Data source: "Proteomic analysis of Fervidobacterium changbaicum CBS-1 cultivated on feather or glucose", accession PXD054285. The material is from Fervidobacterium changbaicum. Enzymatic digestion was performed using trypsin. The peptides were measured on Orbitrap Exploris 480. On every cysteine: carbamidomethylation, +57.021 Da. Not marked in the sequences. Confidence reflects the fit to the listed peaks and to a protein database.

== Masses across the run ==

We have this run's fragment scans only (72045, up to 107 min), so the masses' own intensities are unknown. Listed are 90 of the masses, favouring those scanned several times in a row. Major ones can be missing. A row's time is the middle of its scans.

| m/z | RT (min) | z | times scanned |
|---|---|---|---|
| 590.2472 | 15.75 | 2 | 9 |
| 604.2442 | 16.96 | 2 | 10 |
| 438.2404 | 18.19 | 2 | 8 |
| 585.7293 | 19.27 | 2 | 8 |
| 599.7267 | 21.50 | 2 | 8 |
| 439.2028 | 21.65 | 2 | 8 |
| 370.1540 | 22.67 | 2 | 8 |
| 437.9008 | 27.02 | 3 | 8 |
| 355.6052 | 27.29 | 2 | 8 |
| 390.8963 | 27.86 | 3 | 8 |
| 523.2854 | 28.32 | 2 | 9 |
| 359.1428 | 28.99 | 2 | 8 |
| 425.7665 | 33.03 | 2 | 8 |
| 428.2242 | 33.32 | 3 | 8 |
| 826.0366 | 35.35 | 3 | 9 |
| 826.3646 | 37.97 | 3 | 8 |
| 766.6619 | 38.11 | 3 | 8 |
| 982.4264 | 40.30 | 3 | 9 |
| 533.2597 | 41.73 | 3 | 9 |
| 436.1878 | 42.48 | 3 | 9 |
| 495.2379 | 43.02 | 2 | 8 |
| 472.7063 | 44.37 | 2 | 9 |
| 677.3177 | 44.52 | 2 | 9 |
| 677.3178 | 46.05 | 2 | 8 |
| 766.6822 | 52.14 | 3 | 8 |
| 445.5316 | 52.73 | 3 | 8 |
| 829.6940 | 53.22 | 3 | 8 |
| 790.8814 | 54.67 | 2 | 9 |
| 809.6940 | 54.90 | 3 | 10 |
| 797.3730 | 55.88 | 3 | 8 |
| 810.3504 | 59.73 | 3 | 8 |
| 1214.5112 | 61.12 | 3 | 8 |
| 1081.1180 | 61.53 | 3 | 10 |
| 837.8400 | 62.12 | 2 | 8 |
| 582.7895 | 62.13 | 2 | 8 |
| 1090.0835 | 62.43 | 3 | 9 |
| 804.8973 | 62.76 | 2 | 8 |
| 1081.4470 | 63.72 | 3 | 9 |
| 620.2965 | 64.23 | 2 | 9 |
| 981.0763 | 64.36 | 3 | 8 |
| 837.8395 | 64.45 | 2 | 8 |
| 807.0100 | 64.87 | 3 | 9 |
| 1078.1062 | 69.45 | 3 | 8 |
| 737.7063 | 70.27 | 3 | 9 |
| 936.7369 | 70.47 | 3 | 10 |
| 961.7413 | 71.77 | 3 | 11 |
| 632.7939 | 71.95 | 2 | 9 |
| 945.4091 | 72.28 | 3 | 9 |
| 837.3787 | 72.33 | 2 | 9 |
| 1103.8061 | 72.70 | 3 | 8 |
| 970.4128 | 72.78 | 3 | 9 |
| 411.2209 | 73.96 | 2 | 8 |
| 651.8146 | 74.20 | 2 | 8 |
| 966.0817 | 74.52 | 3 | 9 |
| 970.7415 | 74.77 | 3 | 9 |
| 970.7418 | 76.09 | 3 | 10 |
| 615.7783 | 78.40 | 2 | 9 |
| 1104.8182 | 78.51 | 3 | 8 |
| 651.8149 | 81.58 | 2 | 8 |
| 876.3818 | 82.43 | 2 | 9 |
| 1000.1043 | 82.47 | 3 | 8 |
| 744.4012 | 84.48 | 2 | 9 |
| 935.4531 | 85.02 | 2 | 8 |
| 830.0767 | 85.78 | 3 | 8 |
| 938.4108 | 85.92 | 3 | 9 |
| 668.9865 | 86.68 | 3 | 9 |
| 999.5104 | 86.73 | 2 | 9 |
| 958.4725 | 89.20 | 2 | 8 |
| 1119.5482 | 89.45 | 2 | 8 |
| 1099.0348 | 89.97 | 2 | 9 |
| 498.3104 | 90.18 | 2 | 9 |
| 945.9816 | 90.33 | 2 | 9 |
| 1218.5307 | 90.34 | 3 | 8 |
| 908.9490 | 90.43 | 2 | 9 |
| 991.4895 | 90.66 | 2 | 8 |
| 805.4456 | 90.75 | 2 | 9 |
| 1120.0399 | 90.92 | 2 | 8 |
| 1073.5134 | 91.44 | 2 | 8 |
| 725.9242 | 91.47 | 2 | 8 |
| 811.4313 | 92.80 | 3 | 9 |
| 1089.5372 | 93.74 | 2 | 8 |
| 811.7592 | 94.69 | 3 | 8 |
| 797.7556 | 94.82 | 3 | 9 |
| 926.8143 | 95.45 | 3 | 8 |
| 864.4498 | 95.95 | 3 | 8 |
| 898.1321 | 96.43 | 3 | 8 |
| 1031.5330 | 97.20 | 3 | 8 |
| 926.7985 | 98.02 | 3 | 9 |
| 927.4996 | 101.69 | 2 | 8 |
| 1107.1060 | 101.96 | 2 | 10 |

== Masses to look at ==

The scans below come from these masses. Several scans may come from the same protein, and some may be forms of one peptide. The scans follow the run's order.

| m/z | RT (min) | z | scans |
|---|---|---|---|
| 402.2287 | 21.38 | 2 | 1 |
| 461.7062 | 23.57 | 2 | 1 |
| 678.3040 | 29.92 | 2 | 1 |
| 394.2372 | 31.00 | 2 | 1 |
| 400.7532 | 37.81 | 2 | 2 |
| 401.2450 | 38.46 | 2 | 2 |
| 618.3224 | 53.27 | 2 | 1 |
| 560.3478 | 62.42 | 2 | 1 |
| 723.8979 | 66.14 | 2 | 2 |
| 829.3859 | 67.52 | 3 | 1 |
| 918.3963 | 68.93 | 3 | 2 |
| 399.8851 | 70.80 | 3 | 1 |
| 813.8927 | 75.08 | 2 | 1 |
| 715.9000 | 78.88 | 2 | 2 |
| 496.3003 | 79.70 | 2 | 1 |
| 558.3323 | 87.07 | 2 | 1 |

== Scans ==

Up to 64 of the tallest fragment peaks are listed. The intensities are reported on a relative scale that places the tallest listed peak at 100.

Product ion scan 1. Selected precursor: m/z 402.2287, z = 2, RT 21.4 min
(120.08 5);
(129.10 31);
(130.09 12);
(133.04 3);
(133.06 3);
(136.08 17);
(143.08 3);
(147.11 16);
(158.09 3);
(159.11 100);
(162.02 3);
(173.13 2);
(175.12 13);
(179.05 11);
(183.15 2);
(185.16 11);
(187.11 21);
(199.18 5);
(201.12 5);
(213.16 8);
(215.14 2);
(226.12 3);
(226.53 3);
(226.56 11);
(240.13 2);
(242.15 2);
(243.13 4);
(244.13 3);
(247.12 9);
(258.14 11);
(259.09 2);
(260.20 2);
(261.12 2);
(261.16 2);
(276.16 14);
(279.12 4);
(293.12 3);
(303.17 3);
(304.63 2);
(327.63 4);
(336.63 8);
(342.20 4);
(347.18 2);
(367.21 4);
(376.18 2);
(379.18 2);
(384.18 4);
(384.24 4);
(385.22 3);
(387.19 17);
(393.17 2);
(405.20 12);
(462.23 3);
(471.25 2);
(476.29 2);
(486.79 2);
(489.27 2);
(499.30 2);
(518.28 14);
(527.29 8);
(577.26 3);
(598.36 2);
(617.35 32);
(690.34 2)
Interpreted peaks:
129.10 → y1-H2O
130.09 → y1-NH3
147.11 → y1
159.11 → a2
185.16 → int VI-CO
187.11 → b2
213.16 → int VI
215.14 → int IE-CO
243.13 → int IE
258.14 → y2-H2O
259.09 → int EE
276.16 → y2
342.20 → int VIE
387.19 → y3-H2O
405.20 → y3
518.28 → y4
617.35 → y5
Suggested sequence: SVVIEEK - very likely
Protein: tRNA (guanine-N(7)-)-methyltransferase (trmB, A0ABX5QRE8)

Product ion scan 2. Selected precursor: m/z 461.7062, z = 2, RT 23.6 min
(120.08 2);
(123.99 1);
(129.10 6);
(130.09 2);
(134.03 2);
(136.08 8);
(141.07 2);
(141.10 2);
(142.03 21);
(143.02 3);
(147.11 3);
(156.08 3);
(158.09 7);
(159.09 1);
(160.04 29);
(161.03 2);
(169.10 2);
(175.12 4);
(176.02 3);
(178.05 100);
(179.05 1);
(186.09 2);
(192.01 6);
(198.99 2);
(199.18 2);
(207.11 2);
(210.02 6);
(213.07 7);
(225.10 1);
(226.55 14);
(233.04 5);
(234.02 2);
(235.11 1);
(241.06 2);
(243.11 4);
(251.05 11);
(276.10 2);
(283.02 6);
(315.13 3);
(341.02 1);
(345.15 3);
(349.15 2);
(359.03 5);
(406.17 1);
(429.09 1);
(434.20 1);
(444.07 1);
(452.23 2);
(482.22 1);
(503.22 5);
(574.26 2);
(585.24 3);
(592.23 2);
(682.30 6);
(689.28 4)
Interpreted peaks:
136.08 → imm Y
156.08 → y1
158.09 → a2
186.09 → b2
225.10 → y2-H2O
243.11 → y2
349.15 → b3
406.17 → y3
503.22 → y4
574.26 → y5
Suggested sequence: NAYAPYSH - very likely
Protein: Cytidine deaminase (CBS1_03095, A0ABX5QQW1)

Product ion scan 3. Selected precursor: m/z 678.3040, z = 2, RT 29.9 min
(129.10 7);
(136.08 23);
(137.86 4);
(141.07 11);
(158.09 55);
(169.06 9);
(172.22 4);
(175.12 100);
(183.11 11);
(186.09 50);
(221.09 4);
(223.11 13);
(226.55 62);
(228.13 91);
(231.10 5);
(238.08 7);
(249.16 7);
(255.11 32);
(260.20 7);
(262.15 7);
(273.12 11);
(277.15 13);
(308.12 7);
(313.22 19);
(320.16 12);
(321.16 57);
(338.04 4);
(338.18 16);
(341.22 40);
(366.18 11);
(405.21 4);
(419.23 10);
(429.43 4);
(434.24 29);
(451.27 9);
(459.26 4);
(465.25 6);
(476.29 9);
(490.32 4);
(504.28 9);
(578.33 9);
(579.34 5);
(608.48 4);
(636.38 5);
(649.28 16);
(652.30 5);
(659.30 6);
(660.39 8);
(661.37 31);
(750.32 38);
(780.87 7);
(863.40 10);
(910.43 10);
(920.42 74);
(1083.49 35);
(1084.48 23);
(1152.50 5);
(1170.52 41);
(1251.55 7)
Interpreted peaks:
136.08 → imm Y
158.09 → a2
169.06 → b2-NH3
175.12 → y1
186.09 → b2
221.09 → int YG
255.11 → b3-H2O
273.12 → b3
308.12 → int SYG
649.28 → y5
750.32 → y6
863.40 → y7
920.42 → y8
1083.49 → y9
1152.50 → y10-H2O
1170.52 → y10
Suggested sequence: NASYGLTNCAER - near certain
Protein: Cytidine deaminase (CBS1_03095, A0ABX5QQW1)

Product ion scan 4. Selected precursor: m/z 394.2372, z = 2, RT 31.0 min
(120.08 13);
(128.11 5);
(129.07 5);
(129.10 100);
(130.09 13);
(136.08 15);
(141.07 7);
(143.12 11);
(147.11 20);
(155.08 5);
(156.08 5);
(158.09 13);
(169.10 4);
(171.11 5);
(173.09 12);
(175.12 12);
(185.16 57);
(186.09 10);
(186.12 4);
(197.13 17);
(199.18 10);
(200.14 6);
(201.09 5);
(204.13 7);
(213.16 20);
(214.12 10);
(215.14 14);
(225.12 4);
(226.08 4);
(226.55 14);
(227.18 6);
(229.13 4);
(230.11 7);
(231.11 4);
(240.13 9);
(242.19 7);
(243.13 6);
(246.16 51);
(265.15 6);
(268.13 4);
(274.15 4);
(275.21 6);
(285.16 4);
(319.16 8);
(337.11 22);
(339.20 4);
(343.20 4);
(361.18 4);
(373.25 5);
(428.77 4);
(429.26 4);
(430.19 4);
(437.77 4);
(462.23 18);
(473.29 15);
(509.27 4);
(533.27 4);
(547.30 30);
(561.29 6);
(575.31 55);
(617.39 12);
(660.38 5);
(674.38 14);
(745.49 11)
Interpreted peaks:
158.09 → y1-NH3
175.12 → y1
185.16 → a2
213.16 → b2
229.13 → y2-NH3
246.16 → y2
361.18 → y3
462.23 → y4
575.31 → y5
674.38 → y6
Suggested sequence: LVITDAR - near certain
Protein: tRNA (guanine-N(7)-)-methyltransferase (trmB, A0ABX5QRE8)

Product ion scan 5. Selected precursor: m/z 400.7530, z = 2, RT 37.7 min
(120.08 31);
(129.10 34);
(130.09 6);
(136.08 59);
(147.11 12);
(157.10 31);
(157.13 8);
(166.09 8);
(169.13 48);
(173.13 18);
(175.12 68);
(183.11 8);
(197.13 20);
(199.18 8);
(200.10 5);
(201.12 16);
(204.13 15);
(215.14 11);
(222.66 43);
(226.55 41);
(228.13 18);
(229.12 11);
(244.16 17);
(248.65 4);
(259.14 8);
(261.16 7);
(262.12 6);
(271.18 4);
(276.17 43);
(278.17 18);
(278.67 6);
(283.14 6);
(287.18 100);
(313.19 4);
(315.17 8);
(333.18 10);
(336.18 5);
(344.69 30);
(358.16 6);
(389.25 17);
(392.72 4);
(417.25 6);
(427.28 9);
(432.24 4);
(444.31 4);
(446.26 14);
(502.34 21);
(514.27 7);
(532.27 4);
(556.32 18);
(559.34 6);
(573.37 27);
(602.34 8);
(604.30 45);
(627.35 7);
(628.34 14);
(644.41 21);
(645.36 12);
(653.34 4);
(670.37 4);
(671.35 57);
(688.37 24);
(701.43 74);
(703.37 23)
Interpreted peaks:
129.10 → a2
157.10 → b2
175.12 → y1
200.10 → int GAA
228.13 → b3
259.14 → y2-NH3
276.17 → y2
313.19 → int GAAL
389.25 → y3
502.34 → y4
573.37 → y5
644.41 → y6
701.43 → y7
Suggested sequence: VGAALLTR - near certain
Protein: Cytidine deaminase (CBS1_03095, A0ABX5QQW1)

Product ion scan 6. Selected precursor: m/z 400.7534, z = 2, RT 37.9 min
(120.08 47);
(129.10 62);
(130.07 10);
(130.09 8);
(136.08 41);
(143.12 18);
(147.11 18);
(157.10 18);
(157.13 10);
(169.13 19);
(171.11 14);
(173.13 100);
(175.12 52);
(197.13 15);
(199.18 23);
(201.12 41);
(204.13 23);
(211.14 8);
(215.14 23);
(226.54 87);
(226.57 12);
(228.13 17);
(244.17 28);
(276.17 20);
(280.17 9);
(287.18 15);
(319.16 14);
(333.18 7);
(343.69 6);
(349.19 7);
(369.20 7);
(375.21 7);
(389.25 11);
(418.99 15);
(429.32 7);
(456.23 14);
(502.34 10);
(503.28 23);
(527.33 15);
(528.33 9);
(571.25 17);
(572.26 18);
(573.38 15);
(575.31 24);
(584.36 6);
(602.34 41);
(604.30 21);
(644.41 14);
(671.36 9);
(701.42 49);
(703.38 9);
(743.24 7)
The same precursor as scan 5 and at about the same time. Shared peaks include scan 5's b3, y1, y2, y3, y4, y5, y6 and y7.
Interpreted peaks:
129.10 → a2
157.10 → b2
175.12 → y1
228.13 → b3
276.17 → y2
389.25 → y3
502.34 → y4
573.38 → y5
644.41 → y6
701.42 → y7
Suggested sequence: VGAALLTR - near certain
Protein: Cytidine deaminase (CBS1_03095, A0ABX5QQW1)

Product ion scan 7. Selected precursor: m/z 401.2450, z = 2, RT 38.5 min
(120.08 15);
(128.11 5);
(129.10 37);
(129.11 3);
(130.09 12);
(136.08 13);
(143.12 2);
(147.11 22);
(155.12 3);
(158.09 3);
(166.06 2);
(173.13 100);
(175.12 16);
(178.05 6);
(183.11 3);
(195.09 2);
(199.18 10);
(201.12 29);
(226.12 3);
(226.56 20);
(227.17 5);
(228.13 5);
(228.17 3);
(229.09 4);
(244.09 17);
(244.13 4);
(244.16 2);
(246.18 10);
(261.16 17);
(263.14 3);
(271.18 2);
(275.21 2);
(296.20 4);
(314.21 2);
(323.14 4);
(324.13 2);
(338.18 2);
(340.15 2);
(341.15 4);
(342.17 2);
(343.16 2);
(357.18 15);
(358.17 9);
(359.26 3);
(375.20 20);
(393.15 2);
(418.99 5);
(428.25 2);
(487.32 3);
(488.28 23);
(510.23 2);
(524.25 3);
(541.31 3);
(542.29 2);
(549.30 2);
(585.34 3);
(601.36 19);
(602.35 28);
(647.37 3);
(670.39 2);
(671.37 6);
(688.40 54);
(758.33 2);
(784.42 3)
Interpreted peaks:
129.10 → y1-H2O
130.09 → y1-NH3
147.11 → y1
173.13 → a2
183.11 → b2-H2O
199.18 → int LL-CO
201.12 → b2
227.17 → int LL
228.13 → int LN
229.09 → int NN
244.13 → y2-NH3
261.16 → y2
296.20 → b3-H2O
314.21 → b3
342.17 → int LNN
358.17 → y3-NH3
375.20 → y3
488.28 → y4
601.36 → y5
670.39 → y6-H2O
671.37 → y6-NH3
688.40 → y6
Suggested sequence: ISLLNNK - near certain
Protein: tRNA (guanine-N(7)-)-methyltransferase (trmB, A0ABX5QRE8)

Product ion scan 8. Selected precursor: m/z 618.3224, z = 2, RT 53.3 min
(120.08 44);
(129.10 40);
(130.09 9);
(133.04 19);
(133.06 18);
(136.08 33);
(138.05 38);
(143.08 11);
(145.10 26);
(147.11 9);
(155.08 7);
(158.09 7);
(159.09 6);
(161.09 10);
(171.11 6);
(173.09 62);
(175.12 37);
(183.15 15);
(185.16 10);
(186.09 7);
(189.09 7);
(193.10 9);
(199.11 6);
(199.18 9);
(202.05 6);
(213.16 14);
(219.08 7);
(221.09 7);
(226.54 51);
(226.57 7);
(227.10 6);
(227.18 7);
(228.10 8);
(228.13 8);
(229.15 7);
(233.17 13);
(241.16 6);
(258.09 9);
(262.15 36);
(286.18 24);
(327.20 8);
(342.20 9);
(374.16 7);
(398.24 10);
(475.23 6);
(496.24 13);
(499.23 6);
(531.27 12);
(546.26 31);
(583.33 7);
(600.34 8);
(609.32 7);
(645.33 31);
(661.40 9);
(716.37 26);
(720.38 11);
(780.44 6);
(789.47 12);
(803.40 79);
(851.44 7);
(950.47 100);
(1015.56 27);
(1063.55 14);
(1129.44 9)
Interpreted peaks:
120.08 → imm F
145.10 → a2
155.08 → b2-H2O
158.09 → y1-NH3
171.11 → int AV
173.09 → b2
175.12 → y1
186.09 → int AN
286.18 → b3
475.23 → y4
546.26 → y5
609.32 → precursor-H2O 2+
645.33 → y6
716.37 → y7
803.40 → y8
950.47 → y9
1063.55 → y10
Suggested sequence: TAIFSAVANGER - near certain
Protein: Cytidine deaminase (CBS1_03095, A0ABX5QQW1)

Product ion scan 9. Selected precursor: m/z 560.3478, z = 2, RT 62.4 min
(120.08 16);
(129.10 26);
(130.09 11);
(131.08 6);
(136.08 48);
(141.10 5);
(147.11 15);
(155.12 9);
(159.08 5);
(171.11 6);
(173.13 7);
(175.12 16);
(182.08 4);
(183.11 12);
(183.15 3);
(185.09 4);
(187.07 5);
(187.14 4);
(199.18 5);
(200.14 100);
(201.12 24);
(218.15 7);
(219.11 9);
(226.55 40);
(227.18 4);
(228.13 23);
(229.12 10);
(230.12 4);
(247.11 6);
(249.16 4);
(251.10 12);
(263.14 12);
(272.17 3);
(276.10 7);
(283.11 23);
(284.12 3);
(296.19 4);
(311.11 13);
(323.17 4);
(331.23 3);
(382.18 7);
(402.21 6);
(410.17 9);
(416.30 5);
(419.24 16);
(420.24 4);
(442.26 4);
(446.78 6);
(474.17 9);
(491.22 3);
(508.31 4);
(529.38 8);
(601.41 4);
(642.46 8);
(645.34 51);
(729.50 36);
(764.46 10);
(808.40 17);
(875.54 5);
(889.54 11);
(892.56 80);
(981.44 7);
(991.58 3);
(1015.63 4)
Interpreted peaks:
129.10 → y1-H2O
130.09 → y1-NH3
136.08 → imm Y
147.11 → y1
173.13 → int SL-CO
183.11 → int SL-H2O
199.18 → int LL-CO
200.14 → a2
201.12 → int SL
227.18 → int LL
228.13 → b2
251.10 → int YS
416.30 → y3
446.78 → y7 2+
529.38 → y4
642.46 → y5
729.50 → y6
875.54 → y7-NH3
892.56 → y7
Suggested sequence: NIYSLLIRK - near certain
Protein: tRNA (guanine-N(7)-)-methyltransferase (trmB, A0ABX5QRE8)

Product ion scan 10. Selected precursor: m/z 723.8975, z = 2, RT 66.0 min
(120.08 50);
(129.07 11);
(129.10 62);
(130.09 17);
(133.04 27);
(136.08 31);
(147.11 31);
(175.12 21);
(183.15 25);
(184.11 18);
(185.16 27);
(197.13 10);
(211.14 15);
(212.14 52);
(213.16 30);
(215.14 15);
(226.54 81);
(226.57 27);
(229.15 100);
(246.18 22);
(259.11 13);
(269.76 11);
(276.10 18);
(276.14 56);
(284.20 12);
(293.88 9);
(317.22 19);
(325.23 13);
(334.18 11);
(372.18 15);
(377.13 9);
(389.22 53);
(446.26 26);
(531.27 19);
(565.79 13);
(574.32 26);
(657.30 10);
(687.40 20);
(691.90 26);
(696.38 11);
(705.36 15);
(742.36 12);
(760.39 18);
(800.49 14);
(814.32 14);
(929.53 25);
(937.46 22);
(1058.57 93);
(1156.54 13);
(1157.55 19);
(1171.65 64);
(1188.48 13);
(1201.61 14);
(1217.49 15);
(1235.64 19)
Interpreted peaks:
129.10 → y1-H2O
130.09 → y1-NH3
147.11 → y1
212.14 → b2-CH4SO
229.15 → y2-NH3
246.18 → y2
259.11 → b2-NH3
276.14 → b2
317.22 → y3
325.23 → b3-CH4SO
372.18 → int IEE
389.22 → b3
446.26 → y4
565.79 → b9 2+
574.32 → y5
687.40 → y6
691.90 → precursor-CH4SO 2+
760.39 → b6
800.49 → y7
929.53 → y8
1058.57 → y9
1171.65 → y10
1201.61 → b10
Suggested sequence: M(ox)KIEELIQEAVK - near certain
Protein: Cytidine deaminase (CBS1_03095, A0ABX5QQW1)

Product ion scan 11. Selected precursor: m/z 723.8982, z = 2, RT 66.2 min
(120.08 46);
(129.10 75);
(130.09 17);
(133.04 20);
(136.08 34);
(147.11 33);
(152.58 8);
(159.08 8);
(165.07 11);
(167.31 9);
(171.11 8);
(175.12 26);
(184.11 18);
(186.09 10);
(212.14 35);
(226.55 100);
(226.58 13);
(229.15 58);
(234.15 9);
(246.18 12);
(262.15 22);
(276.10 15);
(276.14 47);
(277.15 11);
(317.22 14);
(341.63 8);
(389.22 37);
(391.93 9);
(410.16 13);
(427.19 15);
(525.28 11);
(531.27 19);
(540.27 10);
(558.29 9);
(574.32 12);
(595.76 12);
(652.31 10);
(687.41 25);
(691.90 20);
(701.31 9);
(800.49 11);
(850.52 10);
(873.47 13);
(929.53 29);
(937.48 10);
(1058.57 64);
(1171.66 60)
The same precursor as scan 10 and at about the same time. Recurring here: that scan's y2, y3, y5, y6, y7, y8, y9 and y10.
Interpreted peaks:
129.10 → y1-H2O
130.09 → y1-NH3
147.11 → y1
171.11 → int AV
212.14 → b2-CH4SO
229.15 → y2-NH3
246.18 → y2
276.14 → b2
317.22 → y3
389.22 → b3
574.32 → y5
687.41 → y6
800.49 → y7
873.47 → b7
929.53 → y8
1058.57 → y9
1171.66 → y10
Suggested sequence: M(ox)KIEELIQEAVK - near certain
Protein: Cytidine deaminase (CBS1_03095, A0ABX5QQW1)

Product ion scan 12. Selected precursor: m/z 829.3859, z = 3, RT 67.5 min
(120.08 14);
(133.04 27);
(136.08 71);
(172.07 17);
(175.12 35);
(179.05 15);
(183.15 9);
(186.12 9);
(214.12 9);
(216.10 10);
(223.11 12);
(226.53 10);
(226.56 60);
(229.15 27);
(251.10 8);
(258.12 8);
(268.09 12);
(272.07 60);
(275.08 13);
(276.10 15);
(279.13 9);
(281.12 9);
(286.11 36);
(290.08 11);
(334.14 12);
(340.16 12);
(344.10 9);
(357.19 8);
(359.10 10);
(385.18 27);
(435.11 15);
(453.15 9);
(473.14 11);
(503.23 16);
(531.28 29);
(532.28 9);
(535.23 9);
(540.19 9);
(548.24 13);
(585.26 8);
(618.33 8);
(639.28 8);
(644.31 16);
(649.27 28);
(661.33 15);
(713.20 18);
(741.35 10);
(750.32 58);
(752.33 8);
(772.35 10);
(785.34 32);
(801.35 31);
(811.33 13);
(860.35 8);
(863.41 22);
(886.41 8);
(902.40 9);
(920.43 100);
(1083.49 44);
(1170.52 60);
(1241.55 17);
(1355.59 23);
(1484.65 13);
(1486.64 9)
Relative to scan 3, the neutral mass is about 1130.54 Da heavier. The peaks in common include scan 3's y1, y5, y6, y7, y8, y9 and y10.
Interpreted peaks:
133.04 → imm C(cam)
136.08 → imm Y
172.07 → b2
175.12 → y1
186.12 → int NV-CO
214.12 → int NV
216.10 → int TN
223.11 → int SY-CO
251.10 → int SY
258.12 → a3
275.08 → int NC
286.11 → b3
357.19 → y3-H2O
385.18 → b4
535.23 → y4
548.24 → b5
644.31 → b6-NH3
649.27 → y5
661.33 → b6
750.32 → y6
772.35 → b8-NH3
863.41 → y7
886.41 → b9-NH3
920.43 → y8
1083.49 → y9
1170.52 → y10
1241.55 → y11
1355.59 → y12
1484.65 → y13
Suggested sequence: NGNVYIGANVENASYGLTNCAER - near certain
Protein: Cytidine deaminase (CBS1_03095, A0ABX5QQW1)

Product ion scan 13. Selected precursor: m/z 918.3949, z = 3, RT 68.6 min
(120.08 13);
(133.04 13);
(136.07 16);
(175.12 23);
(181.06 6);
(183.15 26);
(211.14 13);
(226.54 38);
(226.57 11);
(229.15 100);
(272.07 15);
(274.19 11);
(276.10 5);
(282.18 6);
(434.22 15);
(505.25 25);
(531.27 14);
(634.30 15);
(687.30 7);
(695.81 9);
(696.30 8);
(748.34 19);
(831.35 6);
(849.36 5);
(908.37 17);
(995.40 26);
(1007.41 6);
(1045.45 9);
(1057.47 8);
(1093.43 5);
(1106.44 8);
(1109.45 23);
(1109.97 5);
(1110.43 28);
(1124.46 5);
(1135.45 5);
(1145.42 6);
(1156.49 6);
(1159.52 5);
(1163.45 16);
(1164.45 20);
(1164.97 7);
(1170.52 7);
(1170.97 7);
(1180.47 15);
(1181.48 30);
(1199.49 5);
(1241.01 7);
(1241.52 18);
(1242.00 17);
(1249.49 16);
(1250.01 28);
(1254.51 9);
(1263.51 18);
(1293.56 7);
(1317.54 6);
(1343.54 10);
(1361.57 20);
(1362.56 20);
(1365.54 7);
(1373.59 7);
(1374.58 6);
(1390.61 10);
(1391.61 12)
Interpreted peaks: no ion series assigned
Suggested sequence: unknown

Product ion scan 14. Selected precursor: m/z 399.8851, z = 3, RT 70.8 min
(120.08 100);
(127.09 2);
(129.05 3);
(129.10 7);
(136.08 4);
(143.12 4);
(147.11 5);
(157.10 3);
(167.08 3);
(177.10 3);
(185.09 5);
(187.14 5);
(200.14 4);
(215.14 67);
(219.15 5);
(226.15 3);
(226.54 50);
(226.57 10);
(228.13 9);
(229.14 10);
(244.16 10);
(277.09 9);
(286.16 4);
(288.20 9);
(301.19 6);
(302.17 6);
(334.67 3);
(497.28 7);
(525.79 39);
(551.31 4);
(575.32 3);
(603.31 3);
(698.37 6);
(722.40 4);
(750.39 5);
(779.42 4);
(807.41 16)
Interpreted peaks:
120.08 → imm F
129.10 → y1-H2O
147.11 → y1
177.10 → a2
226.15 → y2-H2O
244.16 → y2
301.19 → y3
497.28 → y8 2+
525.79 → y9 2+
722.40 → a6
750.39 → b6
Suggested sequence: FGLREFFGPK - near certain
Protein: tRNA (guanine-N(7)-)-methyltransferase (trmB, A0ABX5QRE8)

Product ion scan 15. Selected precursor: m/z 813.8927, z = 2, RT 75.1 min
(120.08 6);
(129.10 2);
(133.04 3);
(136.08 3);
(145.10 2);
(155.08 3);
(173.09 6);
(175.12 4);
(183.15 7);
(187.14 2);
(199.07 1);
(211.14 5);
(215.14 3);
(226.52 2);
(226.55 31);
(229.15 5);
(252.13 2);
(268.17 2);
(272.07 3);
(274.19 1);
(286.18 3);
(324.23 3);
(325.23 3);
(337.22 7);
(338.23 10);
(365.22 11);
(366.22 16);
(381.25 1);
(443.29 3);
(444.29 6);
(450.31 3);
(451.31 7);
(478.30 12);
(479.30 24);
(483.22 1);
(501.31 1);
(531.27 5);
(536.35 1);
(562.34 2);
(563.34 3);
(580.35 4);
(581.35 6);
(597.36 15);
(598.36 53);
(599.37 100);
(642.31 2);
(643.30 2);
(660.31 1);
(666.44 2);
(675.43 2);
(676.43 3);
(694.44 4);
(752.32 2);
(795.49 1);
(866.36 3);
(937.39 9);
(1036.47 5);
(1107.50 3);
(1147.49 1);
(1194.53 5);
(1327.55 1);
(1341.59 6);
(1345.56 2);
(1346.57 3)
Compared with scan 8, this peptide measures about 391.14 Da heavier. Shared peaks include that scan's b2 and b3. Moved by the same mass: scan 8's y4 to 866.36 (y7 here), y5 to 937.39 (y8 here), y6 to 1036.47 (y9 here), y7 to 1107.50 (y10 here), y8 to 1194.53 (y11 here).
Interpreted peaks:
120.08 → imm F
145.10 → a2
155.08 → b2-H2O
173.09 → b2
268.17 → b3-H2O
286.18 → b3
752.32 → y6
866.36 → y7
937.39 → y8
1036.47 → y9
1107.50 → y10
1194.53 → y11
1341.59 → y12
Suggested sequence: TAIFSAVANGEREFD - very likely
Protein: Cytidine deaminase (CBS1_03095, A0ABX5QQW1)

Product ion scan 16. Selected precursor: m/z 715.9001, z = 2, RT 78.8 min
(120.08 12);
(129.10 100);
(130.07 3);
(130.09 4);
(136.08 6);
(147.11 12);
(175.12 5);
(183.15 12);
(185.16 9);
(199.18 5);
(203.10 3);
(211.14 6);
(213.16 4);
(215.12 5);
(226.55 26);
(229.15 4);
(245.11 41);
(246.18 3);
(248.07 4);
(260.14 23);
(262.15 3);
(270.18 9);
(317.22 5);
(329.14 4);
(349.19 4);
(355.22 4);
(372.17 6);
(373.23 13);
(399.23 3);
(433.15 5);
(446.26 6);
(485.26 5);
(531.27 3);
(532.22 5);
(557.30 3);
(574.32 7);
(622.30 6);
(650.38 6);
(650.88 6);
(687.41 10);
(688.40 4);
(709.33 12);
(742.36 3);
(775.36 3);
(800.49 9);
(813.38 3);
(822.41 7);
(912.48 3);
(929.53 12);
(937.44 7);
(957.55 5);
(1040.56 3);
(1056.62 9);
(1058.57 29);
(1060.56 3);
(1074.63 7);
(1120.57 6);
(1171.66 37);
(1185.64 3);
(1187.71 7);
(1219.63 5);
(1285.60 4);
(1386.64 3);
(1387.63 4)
Against scan 10, the neutral mass is about 15.99 Da lighter. Shared peaks include that scan's y3, y4, y5, y6, y7, y8, y9 and y10. Moved by the same mass: scan 10's b2 to 260.14, b3 to 373.23, b10 to 1185.64.
Interpreted peaks:
129.10 → y1-H2O
130.09 → y1-NH3
147.11 → y1
229.15 → y2-NH3
246.18 → y2
260.14 → b2
317.22 → y3
329.14 → int QEA
355.22 → b3-H2O
372.17 → int IEE
373.23 → b3
446.26 → y4
485.26 → int IEEL
557.30 → y5-NH3
574.32 → y5
650.38 → y11 2+
650.88 → y11 2+ isotope
687.41 → y6
800.49 → y7
929.53 → y8
1040.56 → y9-H2O
1058.57 → y9
1171.66 → y10
1185.64 → b10
Suggested sequence: MKIEELIQEAVK - near certain
Protein: Cytidine deaminase (CBS1_03095, A0ABX5QQW1)

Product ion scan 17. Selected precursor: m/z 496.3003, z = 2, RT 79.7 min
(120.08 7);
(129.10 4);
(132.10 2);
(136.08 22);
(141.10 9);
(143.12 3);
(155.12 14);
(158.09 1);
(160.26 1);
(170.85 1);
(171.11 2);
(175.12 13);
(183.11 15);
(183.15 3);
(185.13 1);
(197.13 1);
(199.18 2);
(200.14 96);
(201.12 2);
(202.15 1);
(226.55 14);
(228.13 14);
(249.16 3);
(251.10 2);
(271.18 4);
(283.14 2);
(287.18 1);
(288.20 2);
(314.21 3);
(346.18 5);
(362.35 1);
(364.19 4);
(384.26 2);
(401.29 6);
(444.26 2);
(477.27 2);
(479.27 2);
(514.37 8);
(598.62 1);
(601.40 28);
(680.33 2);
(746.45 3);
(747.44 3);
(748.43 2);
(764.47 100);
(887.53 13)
Against scan 9, the neutral mass is about 128.10 Da lighter. The peaks in common include scan 9's b2. Shifted by that mass: scan 9's y3 to 288.20 (y2 here), y4 to 401.29 (y3 here), y5 to 514.37 (y4 here), y6 to 601.40 (y5 here), y7 to 764.47 (y6 here).
Interpreted peaks:
136.08 → imm Y
158.09 → y1-NH3
175.12 → y1
183.11 → int SL-H2O
200.14 → a2
201.12 → int SL
228.13 → b2
251.10 → int YS
271.18 → y2-NH3
288.20 → y2
314.21 → int SLL
346.18 → int IYS-H2O
364.19 → int IYS
384.26 → y3-NH3
401.29 → y3
477.27 → int IYSL
514.37 → y4
601.40 → y5
746.45 → y6-H2O
747.44 → y6-NH3
764.47 → y6
Suggested sequence: NIYSLLIR - near certain
Protein: tRNA (guanine-N(7)-)-methyltransferase (trmB, A0ABX5QRE8)

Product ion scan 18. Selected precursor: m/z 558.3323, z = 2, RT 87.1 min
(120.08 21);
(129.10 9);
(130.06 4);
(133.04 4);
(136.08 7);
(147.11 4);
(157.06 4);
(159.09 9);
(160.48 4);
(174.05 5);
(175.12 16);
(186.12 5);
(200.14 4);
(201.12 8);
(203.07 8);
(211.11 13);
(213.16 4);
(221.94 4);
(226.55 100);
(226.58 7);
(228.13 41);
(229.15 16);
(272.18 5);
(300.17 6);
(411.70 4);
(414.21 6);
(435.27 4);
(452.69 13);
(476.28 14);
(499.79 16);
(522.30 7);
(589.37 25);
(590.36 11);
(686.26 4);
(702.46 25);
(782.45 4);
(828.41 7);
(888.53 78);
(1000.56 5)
Interpreted peaks:
159.09 → imm W
175.12 → y1
200.14 → a2
201.12 → int LS
211.11 → b2-NH3
228.13 → b2
272.18 → int WL-CO
300.17 → int WL
414.21 → b3
476.28 → y4
499.79 → y8-H2O 2+
589.37 → y5
702.46 → y6
888.53 → y7
Suggested sequence: VQWLLSLTR - near certain
Protein: Spermidine/putrescine import ATP-binding protein PotA (potA, A0ABX5QUJ7)

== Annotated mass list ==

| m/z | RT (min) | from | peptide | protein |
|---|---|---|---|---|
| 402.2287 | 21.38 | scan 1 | SVVIEEK | trmB |
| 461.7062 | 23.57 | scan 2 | NAYAPYSH | Cytidine deaminase (A0ABX5QQW1) |
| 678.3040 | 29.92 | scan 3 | NASYGLTNCAER | Cytidine deaminase (A0ABX5QQW1) |
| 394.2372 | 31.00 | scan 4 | LVITDAR | trmB |
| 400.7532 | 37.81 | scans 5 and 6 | VGAALLTR | Cytidine deaminase (A0ABX5QQW1) |
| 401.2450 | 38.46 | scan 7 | ISLLNNK | trmB |
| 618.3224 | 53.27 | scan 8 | TAIFSAVANGER | Cytidine deaminase (A0ABX5QQW1) |
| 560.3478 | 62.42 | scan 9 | NIYSLLIRK | trmB |
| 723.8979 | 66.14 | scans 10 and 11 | M(ox)KIEELIQEAVK | Cytidine deaminase (A0ABX5QQW1) |
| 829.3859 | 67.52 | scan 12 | NGNVYIGANVENASYGLTNCAER | Cytidine deaminase (A0ABX5QQW1) |
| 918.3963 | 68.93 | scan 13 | unknown | - |
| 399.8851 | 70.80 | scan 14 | FGLREFFGPK | trmB |
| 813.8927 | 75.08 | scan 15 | TAIFSAVANGEREFD | Cytidine deaminase (A0ABX5QQW1) |
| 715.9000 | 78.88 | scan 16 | MKIEELIQEAVK | Cytidine deaminase (A0ABX5QQW1) |
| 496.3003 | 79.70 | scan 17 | NIYSLLIR | trmB |
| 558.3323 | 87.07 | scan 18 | VQWLLSLTR | potA |

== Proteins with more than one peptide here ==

- Scans 1, 4, 7, 9, 14 and 17: 6 peptides of tRNA (guanine-N(7)-)-methyltransferase (trmB, A0ABX5QRE8). These scans cover residues 87-103, 194-202 and 223-236 of its 318 residues.
- Scans 2, 3, 5, 6, 8, 10, 11, 12, 15 and 16: 7 peptides of Cytidine deaminase (CBS1_03095, A0ABX5QQW1). These scans cover residues 1-12, 16-23 and 26-71 of its 131 residues.